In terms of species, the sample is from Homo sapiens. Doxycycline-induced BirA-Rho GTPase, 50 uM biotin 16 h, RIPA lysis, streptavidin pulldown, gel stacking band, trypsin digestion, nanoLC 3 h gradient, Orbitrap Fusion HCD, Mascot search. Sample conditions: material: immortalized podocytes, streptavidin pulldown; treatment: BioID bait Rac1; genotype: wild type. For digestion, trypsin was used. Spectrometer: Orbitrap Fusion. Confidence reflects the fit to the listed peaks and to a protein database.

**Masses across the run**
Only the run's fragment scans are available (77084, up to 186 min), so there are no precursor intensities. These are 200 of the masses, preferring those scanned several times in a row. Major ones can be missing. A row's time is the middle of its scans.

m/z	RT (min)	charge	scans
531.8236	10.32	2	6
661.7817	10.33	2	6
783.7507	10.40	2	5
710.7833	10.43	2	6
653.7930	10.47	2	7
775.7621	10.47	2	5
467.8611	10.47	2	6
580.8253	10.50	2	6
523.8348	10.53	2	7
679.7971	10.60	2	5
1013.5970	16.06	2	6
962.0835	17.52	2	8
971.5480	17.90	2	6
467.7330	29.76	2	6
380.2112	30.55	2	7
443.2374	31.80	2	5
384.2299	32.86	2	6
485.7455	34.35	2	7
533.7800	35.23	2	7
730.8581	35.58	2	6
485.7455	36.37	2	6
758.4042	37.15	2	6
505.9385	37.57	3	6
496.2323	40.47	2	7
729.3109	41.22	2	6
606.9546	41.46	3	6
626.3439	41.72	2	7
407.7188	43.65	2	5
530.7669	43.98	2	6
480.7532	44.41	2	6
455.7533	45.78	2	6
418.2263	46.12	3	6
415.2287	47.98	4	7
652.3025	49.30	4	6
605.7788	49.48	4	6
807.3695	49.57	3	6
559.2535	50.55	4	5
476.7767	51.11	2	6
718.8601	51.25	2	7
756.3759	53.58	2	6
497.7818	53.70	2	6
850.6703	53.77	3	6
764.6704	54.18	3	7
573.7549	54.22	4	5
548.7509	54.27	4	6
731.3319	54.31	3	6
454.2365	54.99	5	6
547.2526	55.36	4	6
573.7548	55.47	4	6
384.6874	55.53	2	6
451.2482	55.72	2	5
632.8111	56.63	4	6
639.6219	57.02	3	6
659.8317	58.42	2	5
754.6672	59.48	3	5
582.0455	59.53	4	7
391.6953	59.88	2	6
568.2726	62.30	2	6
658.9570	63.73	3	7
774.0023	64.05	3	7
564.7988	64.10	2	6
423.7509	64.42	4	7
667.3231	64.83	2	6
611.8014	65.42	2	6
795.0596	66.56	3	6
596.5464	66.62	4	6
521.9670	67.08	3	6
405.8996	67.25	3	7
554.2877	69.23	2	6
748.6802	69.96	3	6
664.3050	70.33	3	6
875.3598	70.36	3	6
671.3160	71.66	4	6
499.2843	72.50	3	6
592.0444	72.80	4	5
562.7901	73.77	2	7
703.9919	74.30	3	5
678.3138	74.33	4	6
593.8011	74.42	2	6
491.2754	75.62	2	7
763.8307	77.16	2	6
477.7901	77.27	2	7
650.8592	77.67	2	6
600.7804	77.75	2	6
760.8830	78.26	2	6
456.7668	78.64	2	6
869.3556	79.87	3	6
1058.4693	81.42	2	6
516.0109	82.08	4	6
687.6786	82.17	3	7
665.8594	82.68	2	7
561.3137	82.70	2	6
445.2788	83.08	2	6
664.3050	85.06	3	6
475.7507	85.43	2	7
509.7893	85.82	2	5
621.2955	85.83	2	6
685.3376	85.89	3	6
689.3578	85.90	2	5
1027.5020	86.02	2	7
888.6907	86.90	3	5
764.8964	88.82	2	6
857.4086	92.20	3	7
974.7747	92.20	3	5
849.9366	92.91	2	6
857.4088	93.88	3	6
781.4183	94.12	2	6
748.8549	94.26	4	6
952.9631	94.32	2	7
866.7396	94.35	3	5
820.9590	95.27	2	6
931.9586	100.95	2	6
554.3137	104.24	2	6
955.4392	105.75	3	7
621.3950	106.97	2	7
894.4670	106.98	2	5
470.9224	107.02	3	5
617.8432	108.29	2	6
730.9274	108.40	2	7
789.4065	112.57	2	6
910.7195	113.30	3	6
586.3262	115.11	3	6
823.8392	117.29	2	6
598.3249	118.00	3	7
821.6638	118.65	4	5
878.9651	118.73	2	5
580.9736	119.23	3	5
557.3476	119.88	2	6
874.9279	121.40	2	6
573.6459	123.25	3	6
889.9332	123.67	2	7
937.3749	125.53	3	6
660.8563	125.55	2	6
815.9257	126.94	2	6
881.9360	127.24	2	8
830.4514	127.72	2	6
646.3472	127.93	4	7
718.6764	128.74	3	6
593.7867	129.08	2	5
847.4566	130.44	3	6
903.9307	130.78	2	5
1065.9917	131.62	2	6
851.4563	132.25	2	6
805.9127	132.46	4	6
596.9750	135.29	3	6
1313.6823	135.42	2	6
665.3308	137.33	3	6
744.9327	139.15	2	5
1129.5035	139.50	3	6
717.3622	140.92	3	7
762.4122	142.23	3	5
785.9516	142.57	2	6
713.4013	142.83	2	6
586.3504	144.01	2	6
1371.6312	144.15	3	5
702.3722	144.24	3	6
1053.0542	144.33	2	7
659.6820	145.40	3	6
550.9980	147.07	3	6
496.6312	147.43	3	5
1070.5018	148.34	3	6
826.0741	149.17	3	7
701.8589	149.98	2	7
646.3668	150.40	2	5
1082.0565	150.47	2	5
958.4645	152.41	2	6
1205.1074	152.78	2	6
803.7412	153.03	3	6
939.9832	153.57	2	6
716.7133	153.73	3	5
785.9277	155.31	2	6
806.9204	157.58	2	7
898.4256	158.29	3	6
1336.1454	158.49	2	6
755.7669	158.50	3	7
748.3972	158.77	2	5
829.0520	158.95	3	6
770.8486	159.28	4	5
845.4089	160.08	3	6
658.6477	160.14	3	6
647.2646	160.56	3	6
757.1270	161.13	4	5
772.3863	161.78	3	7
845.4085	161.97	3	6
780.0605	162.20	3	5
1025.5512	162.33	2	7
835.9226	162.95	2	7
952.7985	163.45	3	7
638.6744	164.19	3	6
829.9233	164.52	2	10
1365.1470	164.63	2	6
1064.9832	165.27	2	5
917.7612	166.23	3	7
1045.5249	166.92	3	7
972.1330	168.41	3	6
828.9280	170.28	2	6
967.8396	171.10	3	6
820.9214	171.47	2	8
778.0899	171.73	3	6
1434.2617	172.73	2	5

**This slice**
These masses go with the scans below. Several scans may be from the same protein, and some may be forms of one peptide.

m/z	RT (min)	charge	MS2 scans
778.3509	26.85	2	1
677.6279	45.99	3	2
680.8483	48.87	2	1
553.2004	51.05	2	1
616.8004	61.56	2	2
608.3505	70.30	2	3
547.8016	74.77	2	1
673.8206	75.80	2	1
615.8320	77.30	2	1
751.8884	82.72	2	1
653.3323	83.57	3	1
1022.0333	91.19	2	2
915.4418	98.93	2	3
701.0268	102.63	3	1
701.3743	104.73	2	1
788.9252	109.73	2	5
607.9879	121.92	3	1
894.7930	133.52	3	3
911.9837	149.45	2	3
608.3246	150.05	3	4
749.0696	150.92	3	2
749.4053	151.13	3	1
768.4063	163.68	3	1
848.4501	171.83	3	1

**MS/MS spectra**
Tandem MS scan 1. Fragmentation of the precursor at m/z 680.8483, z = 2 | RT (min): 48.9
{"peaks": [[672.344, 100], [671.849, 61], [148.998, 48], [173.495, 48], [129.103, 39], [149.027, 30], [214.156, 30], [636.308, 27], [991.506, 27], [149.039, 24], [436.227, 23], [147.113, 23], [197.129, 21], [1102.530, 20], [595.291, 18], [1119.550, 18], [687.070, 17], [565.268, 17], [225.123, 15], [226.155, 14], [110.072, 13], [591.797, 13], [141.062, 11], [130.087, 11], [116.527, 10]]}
Fragment ions:
147.113	y1
436.227	y3
565.268	y4
636.308	y5
991.506	y8
1119.550	y9
129.103	y1-H2O
130.087	y1-NH3
1102.530	y9-NH3
225.123	b2-NH3
595.291	b5-NH3
214.156	a2
671.849	precursor-H2O++
672.344	precursor-NH3++
Proposed sequence: QLQNQLAEC(+58.01)KK
Reliability: secure
Could also be: none found

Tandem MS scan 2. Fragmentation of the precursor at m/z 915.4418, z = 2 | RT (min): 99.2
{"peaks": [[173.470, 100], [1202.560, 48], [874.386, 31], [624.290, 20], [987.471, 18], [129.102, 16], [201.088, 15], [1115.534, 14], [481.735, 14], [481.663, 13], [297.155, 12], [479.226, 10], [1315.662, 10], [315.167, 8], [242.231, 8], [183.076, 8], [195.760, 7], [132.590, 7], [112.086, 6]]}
Fragment ions:
624.290	y6
874.386	y8
987.471	y9
1115.534	y10
1202.560	y11
1315.662	y12
201.088	b2
129.102	y1-H2O
183.076	b2-H2O
315.167	int LNS
Proposed sequence: EALNSLSQLSYSTSS(+27.99)SK
Reliability: outside chance
Could also be: EALNSLSQLSYSTSSS(+27.99)K, outside chance; EALNSLSQLSYS(+27.99)TSSSK, outside chance; EALNSLSQLSYSTS(+27.99)SSK, outside chance
These differ only in where the modification sits.

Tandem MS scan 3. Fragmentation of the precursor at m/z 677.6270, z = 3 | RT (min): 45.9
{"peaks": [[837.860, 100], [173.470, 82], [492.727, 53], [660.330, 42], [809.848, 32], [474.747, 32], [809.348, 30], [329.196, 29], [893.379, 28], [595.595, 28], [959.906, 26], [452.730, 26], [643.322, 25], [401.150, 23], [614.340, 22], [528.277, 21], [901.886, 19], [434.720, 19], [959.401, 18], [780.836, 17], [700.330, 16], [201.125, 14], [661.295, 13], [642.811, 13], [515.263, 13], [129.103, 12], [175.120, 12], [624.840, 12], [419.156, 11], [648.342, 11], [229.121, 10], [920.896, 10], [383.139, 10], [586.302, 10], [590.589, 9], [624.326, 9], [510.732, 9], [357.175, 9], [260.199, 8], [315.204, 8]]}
Fragment ions:
175.120	y1
329.196	y3
515.263	y5
586.302	y6
643.322	y7
528.277	y10++
642.811	y12++
700.330	y13++
780.836	y14++
809.348	y15++
837.860	y16++
901.886	y17++
959.401	y18++
229.121	b2
357.175	b3
893.379	y17-NH3++
201.125	a2
809.848	y15++ iso1
959.906	y18++ iso1
Proposed sequence: LDQGGC(+58.01)DNDRQQGAGEPGR
Reliability: secure
Could also be: none found

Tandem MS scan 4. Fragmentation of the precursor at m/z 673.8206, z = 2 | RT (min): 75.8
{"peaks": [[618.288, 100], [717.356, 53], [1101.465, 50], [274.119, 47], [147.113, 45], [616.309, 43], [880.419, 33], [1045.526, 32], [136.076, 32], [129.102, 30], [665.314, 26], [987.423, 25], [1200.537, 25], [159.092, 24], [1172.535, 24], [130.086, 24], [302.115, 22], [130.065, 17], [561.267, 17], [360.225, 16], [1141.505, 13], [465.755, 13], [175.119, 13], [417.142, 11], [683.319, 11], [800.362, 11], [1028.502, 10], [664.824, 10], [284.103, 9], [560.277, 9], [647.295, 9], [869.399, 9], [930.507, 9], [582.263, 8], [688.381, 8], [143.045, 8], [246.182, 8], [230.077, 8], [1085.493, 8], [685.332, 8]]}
Fragment ions:
147.113	y1
246.182	y2
360.225	y3
688.381	y6
930.507	y8
465.755	y8++
1045.526	y9
616.309	y10++
302.115	b2
417.142	b3
987.423	b8
1101.465	b9
1200.537	b10
129.102	y1-H2O
130.086	y1-NH3
1028.502	y9-NH3
284.103	b2-H2O
274.119	a2
1172.535	a10
664.824	precursor-H2O++
665.314	precursor-NH3++
230.077	int DN
159.092	imm W
Proposed sequence: DWDEIRGDNVK
Reliability: secure
Could also be: none found

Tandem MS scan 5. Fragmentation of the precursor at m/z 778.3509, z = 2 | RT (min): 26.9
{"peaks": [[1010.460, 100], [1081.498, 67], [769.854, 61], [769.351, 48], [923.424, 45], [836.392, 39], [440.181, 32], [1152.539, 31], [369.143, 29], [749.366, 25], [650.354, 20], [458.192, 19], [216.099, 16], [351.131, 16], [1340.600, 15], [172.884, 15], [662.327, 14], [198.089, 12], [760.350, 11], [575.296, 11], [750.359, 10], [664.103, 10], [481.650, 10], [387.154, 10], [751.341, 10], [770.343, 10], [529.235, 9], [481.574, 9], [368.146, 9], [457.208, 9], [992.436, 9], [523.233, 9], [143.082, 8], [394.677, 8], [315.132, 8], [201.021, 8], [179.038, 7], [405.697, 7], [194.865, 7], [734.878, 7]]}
Fragment ions:
575.296	y6
662.327	y7
749.366	y8
836.392	y9
923.424	y10
1010.460	y11
1081.498	y12
1152.539	y13
1340.600	y15
216.099	b2
992.436	y11-H2O
198.089	b2-H2O
387.154	b4-NH3
457.208	b5-H2O
458.192	b5-NH3
529.235	b6-NH3
769.351	precursor-H2O++
769.854	precursor-NH3++
143.082	int AA
Proposed sequence: QSSTAASSSSSANSGAR
Reliability: secure
Could also be: none found

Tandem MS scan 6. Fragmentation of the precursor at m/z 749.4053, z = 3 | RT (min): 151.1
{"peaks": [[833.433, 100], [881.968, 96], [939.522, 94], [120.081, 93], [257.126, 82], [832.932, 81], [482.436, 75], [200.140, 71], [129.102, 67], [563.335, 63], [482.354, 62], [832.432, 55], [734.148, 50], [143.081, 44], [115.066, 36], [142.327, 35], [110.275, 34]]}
Fragment ions:
563.335	y5
832.432	y15++
881.968	y16++
143.081	b2
257.126	b3
833.433	b16-NH3++
120.081	imm F
832.932	y15++ iso1
Proposed sequence: AANILVGENLVC(+58.01)KIADFGLAR isolated at M+1
Reliability: probable
Could also be: none found

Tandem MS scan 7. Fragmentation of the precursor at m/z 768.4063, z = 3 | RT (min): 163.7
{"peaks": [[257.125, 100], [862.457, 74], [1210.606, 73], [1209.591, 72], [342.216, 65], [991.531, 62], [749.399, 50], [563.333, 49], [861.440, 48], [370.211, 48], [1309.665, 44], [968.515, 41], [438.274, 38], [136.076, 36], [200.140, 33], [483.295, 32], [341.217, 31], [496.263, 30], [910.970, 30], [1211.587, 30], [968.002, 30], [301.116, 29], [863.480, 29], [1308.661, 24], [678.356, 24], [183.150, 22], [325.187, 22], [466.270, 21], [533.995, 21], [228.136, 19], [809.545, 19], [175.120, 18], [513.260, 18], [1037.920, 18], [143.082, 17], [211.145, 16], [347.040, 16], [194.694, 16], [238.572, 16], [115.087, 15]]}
Fragment ions:
175.120	y1
563.333	y5
678.356	y6
749.399	y7
1209.591	y10
1308.661	y11
861.440	y15++
910.970	y16++
143.082	b2
257.125	b3
370.211	b4
483.295	b5
342.216	y3-NH3
466.270	b5-NH3
115.087	a2
200.140	int NI-CO
228.136	int NI
301.116	int GEN
341.217	int NIL
Proposed sequence: AANILVGENLVC(+58.01)K(+58.01)IADFGLAR
Reliability: favoured
Could also be: none found

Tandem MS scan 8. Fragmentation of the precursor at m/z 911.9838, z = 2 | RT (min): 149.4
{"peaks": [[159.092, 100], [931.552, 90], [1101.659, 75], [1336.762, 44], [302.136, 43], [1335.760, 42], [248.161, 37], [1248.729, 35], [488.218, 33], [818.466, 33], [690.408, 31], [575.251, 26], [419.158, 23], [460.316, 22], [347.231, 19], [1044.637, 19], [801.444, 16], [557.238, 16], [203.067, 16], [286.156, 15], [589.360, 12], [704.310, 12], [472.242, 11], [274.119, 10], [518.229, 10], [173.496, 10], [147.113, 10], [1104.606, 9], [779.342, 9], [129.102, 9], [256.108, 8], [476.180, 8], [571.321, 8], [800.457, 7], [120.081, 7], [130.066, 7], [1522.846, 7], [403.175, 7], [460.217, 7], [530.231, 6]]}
Fragment ions:
147.113	y1
248.161	y2
347.231	y3
460.316	y4
589.360	y5
690.408	y6
818.466	y7
931.552	y8
1044.637	y9
1101.659	y10
1248.729	y11
1335.760	y12
203.067	b2
302.136	b3
488.218	b4
575.251	b5
779.342	b7
129.102	y1-H2O
800.457	y7-H2O
801.444	y7-NH3
557.238	b5-H2O
704.310	b6-H2O
256.108	int WS-H2O
274.119	int WS
286.156	int VW
472.242	int LQTE
120.081	imm F
159.092	imm W
1336.762	y12 iso1
Proposed sequence: SDVWSFGILQTELVTK
Reliability: secure
Could also be: none found

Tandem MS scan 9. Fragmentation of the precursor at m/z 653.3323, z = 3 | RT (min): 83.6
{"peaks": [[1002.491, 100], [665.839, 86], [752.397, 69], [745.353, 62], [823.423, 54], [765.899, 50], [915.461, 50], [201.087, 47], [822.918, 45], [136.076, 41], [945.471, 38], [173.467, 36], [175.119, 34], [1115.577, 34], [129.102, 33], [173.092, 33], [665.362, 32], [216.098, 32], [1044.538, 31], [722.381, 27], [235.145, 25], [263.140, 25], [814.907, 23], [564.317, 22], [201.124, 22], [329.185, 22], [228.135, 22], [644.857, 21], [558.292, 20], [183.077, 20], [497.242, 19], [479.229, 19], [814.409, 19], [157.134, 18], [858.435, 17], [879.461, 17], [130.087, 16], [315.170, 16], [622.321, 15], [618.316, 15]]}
Fragment ions:
175.119	y1
564.317	y5
665.362	y6
752.397	y7
915.461	y8
1002.491	y9
1115.577	y10
558.292	y10++
622.321	y11++
665.839	y12++
722.381	y13++
765.899	y14++
822.918	y15++
879.461	y16++
201.087	b2
814.409	y15-NH3++
183.077	b2-H2O
497.242	b5-H2O
173.092	a2
201.124	int SL
216.098	int SQ
228.135	int LN
315.170	int LNS
329.185	int LSQ
136.076	imm Y
814.907	y15-NH3++ iso1
823.423	y15++ iso1
Proposed sequence: EALNSLSQLSYSTSSSKR
Reliability: secure
Could also be: none found

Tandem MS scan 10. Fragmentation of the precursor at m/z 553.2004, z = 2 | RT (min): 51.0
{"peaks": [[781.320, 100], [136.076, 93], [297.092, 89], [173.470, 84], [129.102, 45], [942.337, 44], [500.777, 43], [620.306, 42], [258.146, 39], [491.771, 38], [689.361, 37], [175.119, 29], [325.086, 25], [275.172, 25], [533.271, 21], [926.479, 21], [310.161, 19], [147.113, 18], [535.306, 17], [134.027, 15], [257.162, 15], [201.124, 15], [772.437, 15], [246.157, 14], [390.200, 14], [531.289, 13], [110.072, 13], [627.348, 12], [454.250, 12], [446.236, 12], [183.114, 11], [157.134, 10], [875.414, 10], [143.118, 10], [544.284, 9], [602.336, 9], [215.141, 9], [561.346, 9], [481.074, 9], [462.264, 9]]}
Fragment ions:
175.119	y1
246.157	y2
446.236	y4
533.271	y5
620.306	y6
781.320	y7
942.337	y8
325.086	b2
297.092	a2
136.076	imm Y
Proposed sequence: YC(+58.01)C(+58.01)SSAEAR
Reliability: secure
Could also be: none found

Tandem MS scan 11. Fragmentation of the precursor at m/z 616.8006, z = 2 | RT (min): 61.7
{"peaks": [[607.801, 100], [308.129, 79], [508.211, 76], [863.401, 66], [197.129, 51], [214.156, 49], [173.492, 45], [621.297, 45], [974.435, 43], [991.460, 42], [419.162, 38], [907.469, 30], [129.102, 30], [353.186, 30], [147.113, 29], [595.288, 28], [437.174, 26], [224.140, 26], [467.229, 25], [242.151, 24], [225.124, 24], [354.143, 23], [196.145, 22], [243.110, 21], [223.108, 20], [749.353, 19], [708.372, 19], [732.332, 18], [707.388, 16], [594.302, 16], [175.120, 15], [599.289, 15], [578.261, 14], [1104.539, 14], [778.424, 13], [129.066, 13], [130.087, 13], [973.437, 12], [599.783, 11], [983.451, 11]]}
Against scan 1, the neutral mass is about 128.10 Da lighter. Recurring here: scan 1's y1. Shifted by that mass: that scan's y3 to 308.129 (y2 here), y4 to 437.174 (y3 here), y5 to 508.211 (y4 here), y8 to 863.401 (y7 here), y9 to 991.460 (y8 here).
Fragment ions:
147.113	y1
308.129	y2
437.174	y3
508.211	y4
621.297	y5
749.353	y6
863.401	y7
991.460	y8
1104.539	y9
242.151	b2
129.102	y1-H2O
130.087	y1-NH3
419.162	y3-H2O
732.332	y6-NH3
973.437	y8-H2O
974.435	y8-NH3
224.140	b2-H2O
225.124	b2-NH3
353.186	b3-NH3
467.229	b4-NH3
594.302	b5-H2O
595.288	b5-NH3
707.388	b6-H2O
708.372	b6-NH3
778.424	b7-H2O
907.469	b8-H2O
214.156	a2
607.801	precursor-H2O++
243.110	int QN
Proposed sequence: QLQNQLAEC(+58.01)K
Reliability: secure
Could also be: none found

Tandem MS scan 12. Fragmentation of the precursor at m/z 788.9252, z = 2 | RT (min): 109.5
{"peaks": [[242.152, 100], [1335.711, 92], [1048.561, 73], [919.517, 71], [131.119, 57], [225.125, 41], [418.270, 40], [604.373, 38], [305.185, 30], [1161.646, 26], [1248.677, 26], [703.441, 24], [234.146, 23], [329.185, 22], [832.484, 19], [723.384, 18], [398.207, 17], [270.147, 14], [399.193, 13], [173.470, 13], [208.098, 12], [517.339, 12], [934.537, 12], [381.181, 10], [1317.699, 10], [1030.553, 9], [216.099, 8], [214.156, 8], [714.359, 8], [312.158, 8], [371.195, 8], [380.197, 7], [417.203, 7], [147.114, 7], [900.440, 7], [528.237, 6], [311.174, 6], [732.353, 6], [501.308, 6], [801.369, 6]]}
Fragment ions:
147.114	y1
234.146	y2
305.185	y3
418.270	y4
517.339	y5
604.373	y6
703.441	y7
832.484	y8
919.517	y9
1048.561	y10
1161.646	y11
1248.677	y12
1335.711	y13
242.152	b2
329.185	b3
1030.553	y10-H2O
1317.699	y13-H2O
723.384	y14-H2O++
225.125	b2-NH3
311.174	b3-H2O
312.158	b3-NH3
398.207	b4-H2O
399.193	b4-NH3
214.156	a2
216.099	int QS
417.203	int SSLE
Proposed sequence: LQSSLESEVSVLASK
Reliability: secure
Could also be: none found

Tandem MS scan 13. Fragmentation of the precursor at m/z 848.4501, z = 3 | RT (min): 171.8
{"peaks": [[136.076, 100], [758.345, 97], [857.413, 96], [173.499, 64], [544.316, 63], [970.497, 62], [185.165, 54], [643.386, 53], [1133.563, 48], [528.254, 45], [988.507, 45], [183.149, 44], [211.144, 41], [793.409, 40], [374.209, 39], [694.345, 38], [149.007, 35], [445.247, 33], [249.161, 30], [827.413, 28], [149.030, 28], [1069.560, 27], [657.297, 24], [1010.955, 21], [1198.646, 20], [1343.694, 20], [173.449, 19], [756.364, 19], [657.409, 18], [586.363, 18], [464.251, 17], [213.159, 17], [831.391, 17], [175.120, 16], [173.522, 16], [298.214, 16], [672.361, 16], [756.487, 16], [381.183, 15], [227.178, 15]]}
Fragment ions:
381.183	y3
528.254	y4
657.297	y5
758.345	y6
857.413	y7
970.497	y8
1133.563	y9
1343.694	y11
672.361	y11++
213.159	b2
586.363	b5
657.409	b6
464.251	y4-CH4SO
694.345	y6-CH4SO
793.409	y7-CH4SO
1069.560	y9-CH4SO
185.165	a2
183.149	int PL-CO
211.144	int PL
374.209	int PLY
445.247	int PLYA
544.316	int PLYAV
643.386	int PLYAVV
136.076	imm Y
Proposed sequence: LVPLYAVVSEEPIYIVTEFM(+15.99)SK
Reliability: secure
Could also be: none found

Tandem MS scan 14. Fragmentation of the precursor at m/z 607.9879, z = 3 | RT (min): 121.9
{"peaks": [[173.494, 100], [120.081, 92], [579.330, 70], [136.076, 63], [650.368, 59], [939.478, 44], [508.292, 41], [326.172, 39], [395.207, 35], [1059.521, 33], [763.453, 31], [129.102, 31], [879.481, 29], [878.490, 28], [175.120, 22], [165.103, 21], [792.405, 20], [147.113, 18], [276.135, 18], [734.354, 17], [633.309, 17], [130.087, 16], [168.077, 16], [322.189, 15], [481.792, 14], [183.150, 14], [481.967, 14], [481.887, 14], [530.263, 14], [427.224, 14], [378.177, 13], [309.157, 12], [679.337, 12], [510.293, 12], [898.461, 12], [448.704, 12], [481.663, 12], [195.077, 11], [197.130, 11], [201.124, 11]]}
Fragment ions:
175.120	y1
395.207	y3
508.292	y4
579.330	y5
650.368	y6
763.453	y7
633.309	b5
734.354	b6
1059.521	b9
530.263	b9++
378.177	y3-NH3
326.172	int PLD
427.224	int TPLD
510.293	int PLDLA
120.081	imm F
136.076	imm Y
Proposed sequence: NNKFETPLDLAALYGR
Reliability: secure
Could also be: none found

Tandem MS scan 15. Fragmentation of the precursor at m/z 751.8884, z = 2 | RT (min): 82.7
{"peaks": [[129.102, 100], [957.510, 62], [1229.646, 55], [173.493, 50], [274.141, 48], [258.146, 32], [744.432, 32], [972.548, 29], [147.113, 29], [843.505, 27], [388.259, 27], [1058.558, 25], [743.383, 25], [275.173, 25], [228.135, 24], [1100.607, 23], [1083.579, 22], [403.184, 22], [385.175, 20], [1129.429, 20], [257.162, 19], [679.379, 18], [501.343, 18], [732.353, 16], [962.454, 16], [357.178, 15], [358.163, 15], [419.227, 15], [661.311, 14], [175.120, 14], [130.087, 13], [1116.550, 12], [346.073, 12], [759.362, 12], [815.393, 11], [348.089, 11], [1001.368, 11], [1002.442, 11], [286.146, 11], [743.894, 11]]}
Fragment ions:
147.113	y1
275.173	y2
388.259	y3
501.343	y4
744.432	y6
843.505	y7
972.548	y8
1100.607	y9
1229.646	y10
274.141	b2
403.184	b3
759.362	b6
1002.442	b8
129.102	y1-H2O
130.087	y1-NH3
257.162	y2-H2O
258.146	y2-NH3
1083.579	y9-NH3
385.175	b3-H2O
743.383	precursor-NH3++
357.178	int QEV
Proposed sequence: SK(+58.01)EQEVNELLQK
Reliability: favoured
Could also be: none found

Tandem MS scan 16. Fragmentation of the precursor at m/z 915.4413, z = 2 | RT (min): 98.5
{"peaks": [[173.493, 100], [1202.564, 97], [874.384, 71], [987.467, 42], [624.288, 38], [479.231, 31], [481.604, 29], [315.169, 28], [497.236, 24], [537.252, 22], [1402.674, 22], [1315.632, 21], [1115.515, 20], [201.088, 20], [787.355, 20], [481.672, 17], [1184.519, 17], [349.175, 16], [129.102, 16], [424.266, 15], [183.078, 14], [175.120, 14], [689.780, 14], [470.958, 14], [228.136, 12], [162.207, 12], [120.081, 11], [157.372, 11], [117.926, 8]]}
Fragment ions:
349.175	y3
537.252	y5
624.288	y6
787.355	y7
874.384	y8
987.467	y9
1115.515	y10
1202.564	y11
1315.632	y12
1402.674	y13
201.088	b2
129.102	y1-H2O
183.078	b2-H2O
497.236	b5-H2O
228.136	int LN
315.169	int LNS
Proposed sequence: EALNSLSQLSYSTSS(+27.99)SK
Reliability: uncertain
Could also be: EALNSLSQLSYSTSSS(+27.99)K, uncertain; EALNSLSQLSYSTS(+27.99)SSK, outside chance
These differ only in where the modification sits.

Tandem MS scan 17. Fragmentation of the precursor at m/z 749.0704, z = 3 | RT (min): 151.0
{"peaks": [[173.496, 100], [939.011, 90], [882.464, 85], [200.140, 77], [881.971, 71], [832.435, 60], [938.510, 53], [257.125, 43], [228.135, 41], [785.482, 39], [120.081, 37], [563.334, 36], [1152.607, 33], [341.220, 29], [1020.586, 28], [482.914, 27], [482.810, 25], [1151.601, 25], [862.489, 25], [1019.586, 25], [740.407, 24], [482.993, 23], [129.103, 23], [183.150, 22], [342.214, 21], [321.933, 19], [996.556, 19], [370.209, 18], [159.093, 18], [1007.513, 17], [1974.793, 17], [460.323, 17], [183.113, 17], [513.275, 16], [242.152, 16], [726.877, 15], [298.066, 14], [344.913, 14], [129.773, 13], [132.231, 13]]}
Fragment ions:
563.334	y5
862.489	y8
1151.601	y10
832.435	y15++
881.971	y16++
938.510	y17++
257.125	b3
370.209	b4
882.464	b9
342.214	y3-NH3
740.407	b14-NH3++
242.152	int GLA
341.220	int NIL
120.081	imm F
939.011	y17++ iso1
1152.607	y10 iso1
Proposed sequence: AANILVGENLVC(+58.01)KIADFGLAR
Reliability: probable
Could also be: none found

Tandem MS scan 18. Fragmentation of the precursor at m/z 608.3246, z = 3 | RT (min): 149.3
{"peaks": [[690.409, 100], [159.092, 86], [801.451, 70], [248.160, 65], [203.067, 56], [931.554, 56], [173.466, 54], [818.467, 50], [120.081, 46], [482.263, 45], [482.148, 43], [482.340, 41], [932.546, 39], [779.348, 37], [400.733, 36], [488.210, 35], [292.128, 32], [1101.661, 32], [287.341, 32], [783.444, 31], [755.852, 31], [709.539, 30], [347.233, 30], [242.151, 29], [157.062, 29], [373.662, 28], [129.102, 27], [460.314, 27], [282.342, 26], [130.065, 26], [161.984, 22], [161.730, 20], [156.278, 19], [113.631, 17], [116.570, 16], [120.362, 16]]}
Same neutral mass as scan 8, at another charge and at about the same time. Shared peaks include scan 8's b7, y2, y3, y4, y6, y7, y8 and y10.
Fragment ions:
248.160	y2
347.233	y3
460.314	y4
690.409	y6
818.467	y7
931.554	y8
1101.661	y10
203.067	b2
488.210	b4
779.348	b7
129.102	y1-H2O
801.451	y7-NH3
400.733	y7-H2O++
242.151	int LQ
120.081	imm F
159.092	imm W
Proposed sequence: SDVWSFGILQTELVTK
Reliability: secure
Could also be: none found

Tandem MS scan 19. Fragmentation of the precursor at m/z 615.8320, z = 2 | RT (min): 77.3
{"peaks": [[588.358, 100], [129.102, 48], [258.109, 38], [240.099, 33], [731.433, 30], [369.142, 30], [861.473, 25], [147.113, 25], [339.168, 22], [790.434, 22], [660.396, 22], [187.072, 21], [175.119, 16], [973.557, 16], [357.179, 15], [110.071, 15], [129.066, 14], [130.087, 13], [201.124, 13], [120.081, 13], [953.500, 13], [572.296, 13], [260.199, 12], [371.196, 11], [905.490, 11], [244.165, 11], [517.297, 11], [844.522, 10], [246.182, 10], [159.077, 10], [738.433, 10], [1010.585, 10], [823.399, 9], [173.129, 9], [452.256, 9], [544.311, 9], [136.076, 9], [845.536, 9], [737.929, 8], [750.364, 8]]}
Fragment ions:
147.113	y1
246.182	y2
660.396	y6
731.433	y7
844.522	y8
973.557	y9
258.109	b2
129.102	y1-H2O
130.087	y1-NH3
240.099	b2-H2O
369.142	b3-H2O
371.196	int QEL
Proposed sequence: EQELASEVVVK
Reliability: secure
Could also be: none found

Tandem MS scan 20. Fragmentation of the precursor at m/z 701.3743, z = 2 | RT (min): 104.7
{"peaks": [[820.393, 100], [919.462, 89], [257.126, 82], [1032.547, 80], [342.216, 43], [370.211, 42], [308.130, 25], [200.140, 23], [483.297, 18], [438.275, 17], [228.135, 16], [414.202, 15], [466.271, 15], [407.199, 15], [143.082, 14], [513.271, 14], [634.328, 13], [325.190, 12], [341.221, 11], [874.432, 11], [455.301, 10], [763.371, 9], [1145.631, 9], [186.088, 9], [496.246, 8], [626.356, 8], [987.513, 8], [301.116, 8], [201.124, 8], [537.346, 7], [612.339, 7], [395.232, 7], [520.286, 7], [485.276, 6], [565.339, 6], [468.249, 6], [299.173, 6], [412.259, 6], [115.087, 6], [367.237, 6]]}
Fragment ions:
308.130	y2
407.199	y3
520.286	y4
634.328	y5
763.371	y6
820.393	y7
919.462	y8
1032.547	y9
1145.631	y10
143.082	b2
257.126	b3
370.211	b4
483.297	b5
466.271	b5-NH3
565.339	b6-NH3
115.087	a2
342.216	a4
455.301	a5
186.088	int AN
200.140	int NI-CO
228.135	int NI
299.173	int ANI
301.116	int GEN
341.221	int NIL
412.259	int ANIL
414.202	int GENL
Proposed sequence: AANILVGENLVC(+58.01)K
Reliability: secure
Could also be: none found

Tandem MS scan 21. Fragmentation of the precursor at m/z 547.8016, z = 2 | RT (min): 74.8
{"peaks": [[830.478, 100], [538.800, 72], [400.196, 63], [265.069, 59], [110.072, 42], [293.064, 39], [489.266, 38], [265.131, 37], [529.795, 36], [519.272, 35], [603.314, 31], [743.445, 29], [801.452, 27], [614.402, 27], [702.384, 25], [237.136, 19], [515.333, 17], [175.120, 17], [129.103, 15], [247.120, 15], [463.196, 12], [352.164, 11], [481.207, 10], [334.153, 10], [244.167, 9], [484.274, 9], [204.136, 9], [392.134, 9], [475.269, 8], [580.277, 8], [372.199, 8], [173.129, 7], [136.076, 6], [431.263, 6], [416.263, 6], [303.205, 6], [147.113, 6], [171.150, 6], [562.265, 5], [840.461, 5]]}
Fragment ions:
175.120	y1
416.263	y3
515.333	y4
614.402	y5
743.445	y6
830.478	y7
484.274	y8++
265.131	b2
352.164	b3
481.207	b4
580.277	b5
475.269	y8-H2O++
247.120	b2-H2O
334.153	b3-H2O
463.196	b4-H2O
562.265	b5-H2O
237.136	a2
538.800	precursor-H2O++
110.072	imm H
Proposed sequence: (+27.99)-VHSEVVQIR
Reliability: probable
Could also be: none found

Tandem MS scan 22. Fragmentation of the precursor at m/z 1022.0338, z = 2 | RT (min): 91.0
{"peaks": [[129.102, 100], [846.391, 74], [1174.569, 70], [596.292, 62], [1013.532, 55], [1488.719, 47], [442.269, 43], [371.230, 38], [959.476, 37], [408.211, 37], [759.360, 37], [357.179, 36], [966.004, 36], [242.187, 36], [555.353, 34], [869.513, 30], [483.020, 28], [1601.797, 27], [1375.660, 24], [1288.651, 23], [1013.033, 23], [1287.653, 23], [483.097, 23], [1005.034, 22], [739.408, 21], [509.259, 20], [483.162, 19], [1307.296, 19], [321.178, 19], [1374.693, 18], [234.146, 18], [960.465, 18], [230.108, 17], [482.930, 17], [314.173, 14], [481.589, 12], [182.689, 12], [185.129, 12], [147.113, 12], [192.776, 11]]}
Fragment ions:
147.113	y1
234.146	y2
321.178	y3
408.211	y4
509.259	y5
596.292	y6
759.360	y7
846.391	y8
959.476	y9
1174.569	y11
1287.653	y12
1374.693	y13
1488.719	y14
1601.797	y15
242.187	b2
371.230	b3
442.269	b4
555.353	b5
869.513	b8
129.102	y1-H2O
739.408	b7-NH3
1013.033	precursor-H2O++
1013.532	precursor-NH3++
185.129	int AL
314.173	int EAL
1288.651	y12 iso1
Proposed sequence: LKEALNSLSQLSYSTSSSK
Reliability: secure
Could also be: none found

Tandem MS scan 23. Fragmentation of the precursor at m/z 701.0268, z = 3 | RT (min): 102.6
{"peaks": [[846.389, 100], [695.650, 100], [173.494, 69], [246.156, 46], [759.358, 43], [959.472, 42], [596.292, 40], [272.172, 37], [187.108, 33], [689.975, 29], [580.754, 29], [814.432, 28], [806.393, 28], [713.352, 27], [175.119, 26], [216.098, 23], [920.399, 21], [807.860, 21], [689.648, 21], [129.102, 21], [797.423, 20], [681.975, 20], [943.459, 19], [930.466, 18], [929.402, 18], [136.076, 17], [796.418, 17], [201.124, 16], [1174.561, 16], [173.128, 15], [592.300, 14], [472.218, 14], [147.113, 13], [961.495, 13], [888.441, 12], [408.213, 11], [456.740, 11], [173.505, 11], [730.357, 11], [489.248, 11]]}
Fragment ions:
147.113	y1
408.213	y4
596.292	y6
759.358	y7
846.389	y8
959.472	y9
1174.561	y11
814.432	b7
129.102	y1-H2O
796.418	b7-H2O
136.076	imm Y
Proposed sequence: LK(+58.01)EALNSLSQLSYSTSSSK
Reliability: outside chance
Could also be: none found

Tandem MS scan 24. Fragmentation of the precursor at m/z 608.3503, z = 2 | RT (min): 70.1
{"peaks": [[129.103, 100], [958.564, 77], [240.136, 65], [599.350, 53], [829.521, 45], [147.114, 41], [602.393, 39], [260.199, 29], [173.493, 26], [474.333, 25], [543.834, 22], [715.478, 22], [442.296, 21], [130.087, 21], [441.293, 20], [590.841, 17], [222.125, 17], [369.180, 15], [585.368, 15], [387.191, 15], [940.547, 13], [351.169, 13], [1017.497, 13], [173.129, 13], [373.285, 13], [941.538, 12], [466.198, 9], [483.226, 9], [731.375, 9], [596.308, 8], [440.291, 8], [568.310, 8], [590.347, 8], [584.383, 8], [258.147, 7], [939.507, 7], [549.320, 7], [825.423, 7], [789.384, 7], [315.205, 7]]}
Fragment ions:
147.114	y1
260.199	y2
373.285	y3
474.333	y4
602.393	y5
715.478	y6
829.521	y7
958.564	y8
543.834	y9++
258.147	b2
387.191	b3
129.103	y1-H2O
130.087	y1-NH3
584.383	y5-H2O
585.368	y5-NH3
940.547	y8-H2O
941.538	y8-NH3
240.136	b2-H2O
369.180	b3-H2O
483.226	b4-H2O
596.308	b5-H2O
825.423	b7-H2O
599.350	precursor-H2O++
Proposed sequence: EKENIQTLLK
Reliability: secure
Could also be: none found

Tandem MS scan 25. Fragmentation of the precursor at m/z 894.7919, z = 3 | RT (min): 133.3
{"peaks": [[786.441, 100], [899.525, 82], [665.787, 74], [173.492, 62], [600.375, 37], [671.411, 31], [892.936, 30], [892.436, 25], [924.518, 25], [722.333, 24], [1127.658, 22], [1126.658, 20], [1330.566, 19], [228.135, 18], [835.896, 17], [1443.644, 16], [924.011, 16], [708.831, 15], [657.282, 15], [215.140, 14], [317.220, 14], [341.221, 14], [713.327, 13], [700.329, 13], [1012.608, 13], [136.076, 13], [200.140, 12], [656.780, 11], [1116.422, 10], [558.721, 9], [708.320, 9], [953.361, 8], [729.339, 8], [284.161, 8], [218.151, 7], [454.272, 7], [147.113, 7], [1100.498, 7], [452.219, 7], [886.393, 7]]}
Fragment ions:
147.113	y1
218.151	y2
317.220	y3
600.375	y6
671.411	y7
786.441	y8
899.525	y9
1012.608	y10
1126.658	y11
215.140	b2
1100.498	b9
1330.566	b11
665.787	b11++
1443.644	b12
722.333	b12++
835.896	b14++
892.436	b15++
200.140	y2-H2O
656.780	b11-H2O++
713.327	b12-H2O++
228.135	int LN
284.161	int PSV
341.221	int LLN
454.272	int PSVVA
136.076	imm Y
657.282	b11-H2O++ iso1
892.936	b15++ iso1
1127.658	y11 iso1
Proposed sequence: LTYAQHQEEDDLLNLIDAPSVVAK
Reliability: secure
Could also be: none found

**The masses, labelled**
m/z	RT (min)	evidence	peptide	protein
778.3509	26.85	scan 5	QSSTAASSSSSANSGAR	SHISA2
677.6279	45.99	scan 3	LDQGGC(+58.01)DNDRQQGAGEPGR	SHISA2
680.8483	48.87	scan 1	QLQNQLAEC(+58.01)KK	RAI14
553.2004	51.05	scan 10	YC(+58.01)C(+58.01)SSAEAR	SHISA2
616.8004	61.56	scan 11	QLQNQLAEC(+58.01)K	RAI14
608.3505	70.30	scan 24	EKENIQTLLK	RAI14
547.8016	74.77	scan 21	(+27.99)-VHSEVVQIR	RAI14
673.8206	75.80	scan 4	DWDEIRGDNVK	YES1
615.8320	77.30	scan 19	EQELASEVVVK	GAS8
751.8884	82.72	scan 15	SK(+58.01)EQEVNELLQK (uncertain)	RAI14, if the peptide is right
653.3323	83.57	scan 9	EALNSLSQLSYSTSSSKR	RAI14
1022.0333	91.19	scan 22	LKEALNSLSQLSYSTSSSK	RAI14
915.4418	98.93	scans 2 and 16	EALNSLSQLSYSTSS(+27.99)SK (site uncertain)	RAI14
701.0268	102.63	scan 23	LK(+58.01)EALNSLSQLSYSTSSSK (only a guess)	RAI14, if the peptide is right
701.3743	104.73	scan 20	AANILVGENLVC(+58.01)K	YES1 (or a close relative)
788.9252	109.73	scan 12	LQSSLESEVSVLASK	RAI14
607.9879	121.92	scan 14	NNKFETPLDLAALYGR	ANKS1A
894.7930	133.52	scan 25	LTYAQHQEEDDLLNLIDAPSVVAK	RHPN2
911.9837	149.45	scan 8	SDVWSFGILQTELVTK	YES1
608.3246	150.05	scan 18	SDVWSFGILQTELVTK	YES1
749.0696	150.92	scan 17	AANILVGENLVC(+58.01)KIADFGLAR	YES1
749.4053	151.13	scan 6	AANILVGENLVC(+58.01)KIADFGLAR isolated at M+1	YES1
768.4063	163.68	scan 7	AANILVGENLVC(+58.01)K(+58.01)IADFGLAR (uncertain)	YES1, if the peptide is right
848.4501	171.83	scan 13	LVPLYAVVSEEPIYIVTEFM(+15.99)SK	YES1

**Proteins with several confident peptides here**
- Scans 1, 9, 11, 12, 16, 21, 22 and 24: 8 peptides of Ankycorbin (RAI14, Q9P0K7). These scans cover residues 792-806, 817-825, 834-843, 894-913 and 927-937 of its 980 residues. Scans 2, 15 and 23 may belong here too.
- Scans 3, 5 and 10: 3 peptides of Protein shisa-2 homolog (SHISA2, Q6UWI4). These scans cover residues 74-101 and 180-196 of its 295 residues.
- Scans 4, 6, 8, 13, 17, 18 and 20: 5 peptides of Tyrosine-protein kinase Yes (YES1, P07947). These scans cover residues 200-210, 332-353, 399-419 and 453-468 of its 543 residues. 1 of the peptides could also come from a close relative. Scan 7 may belong here too.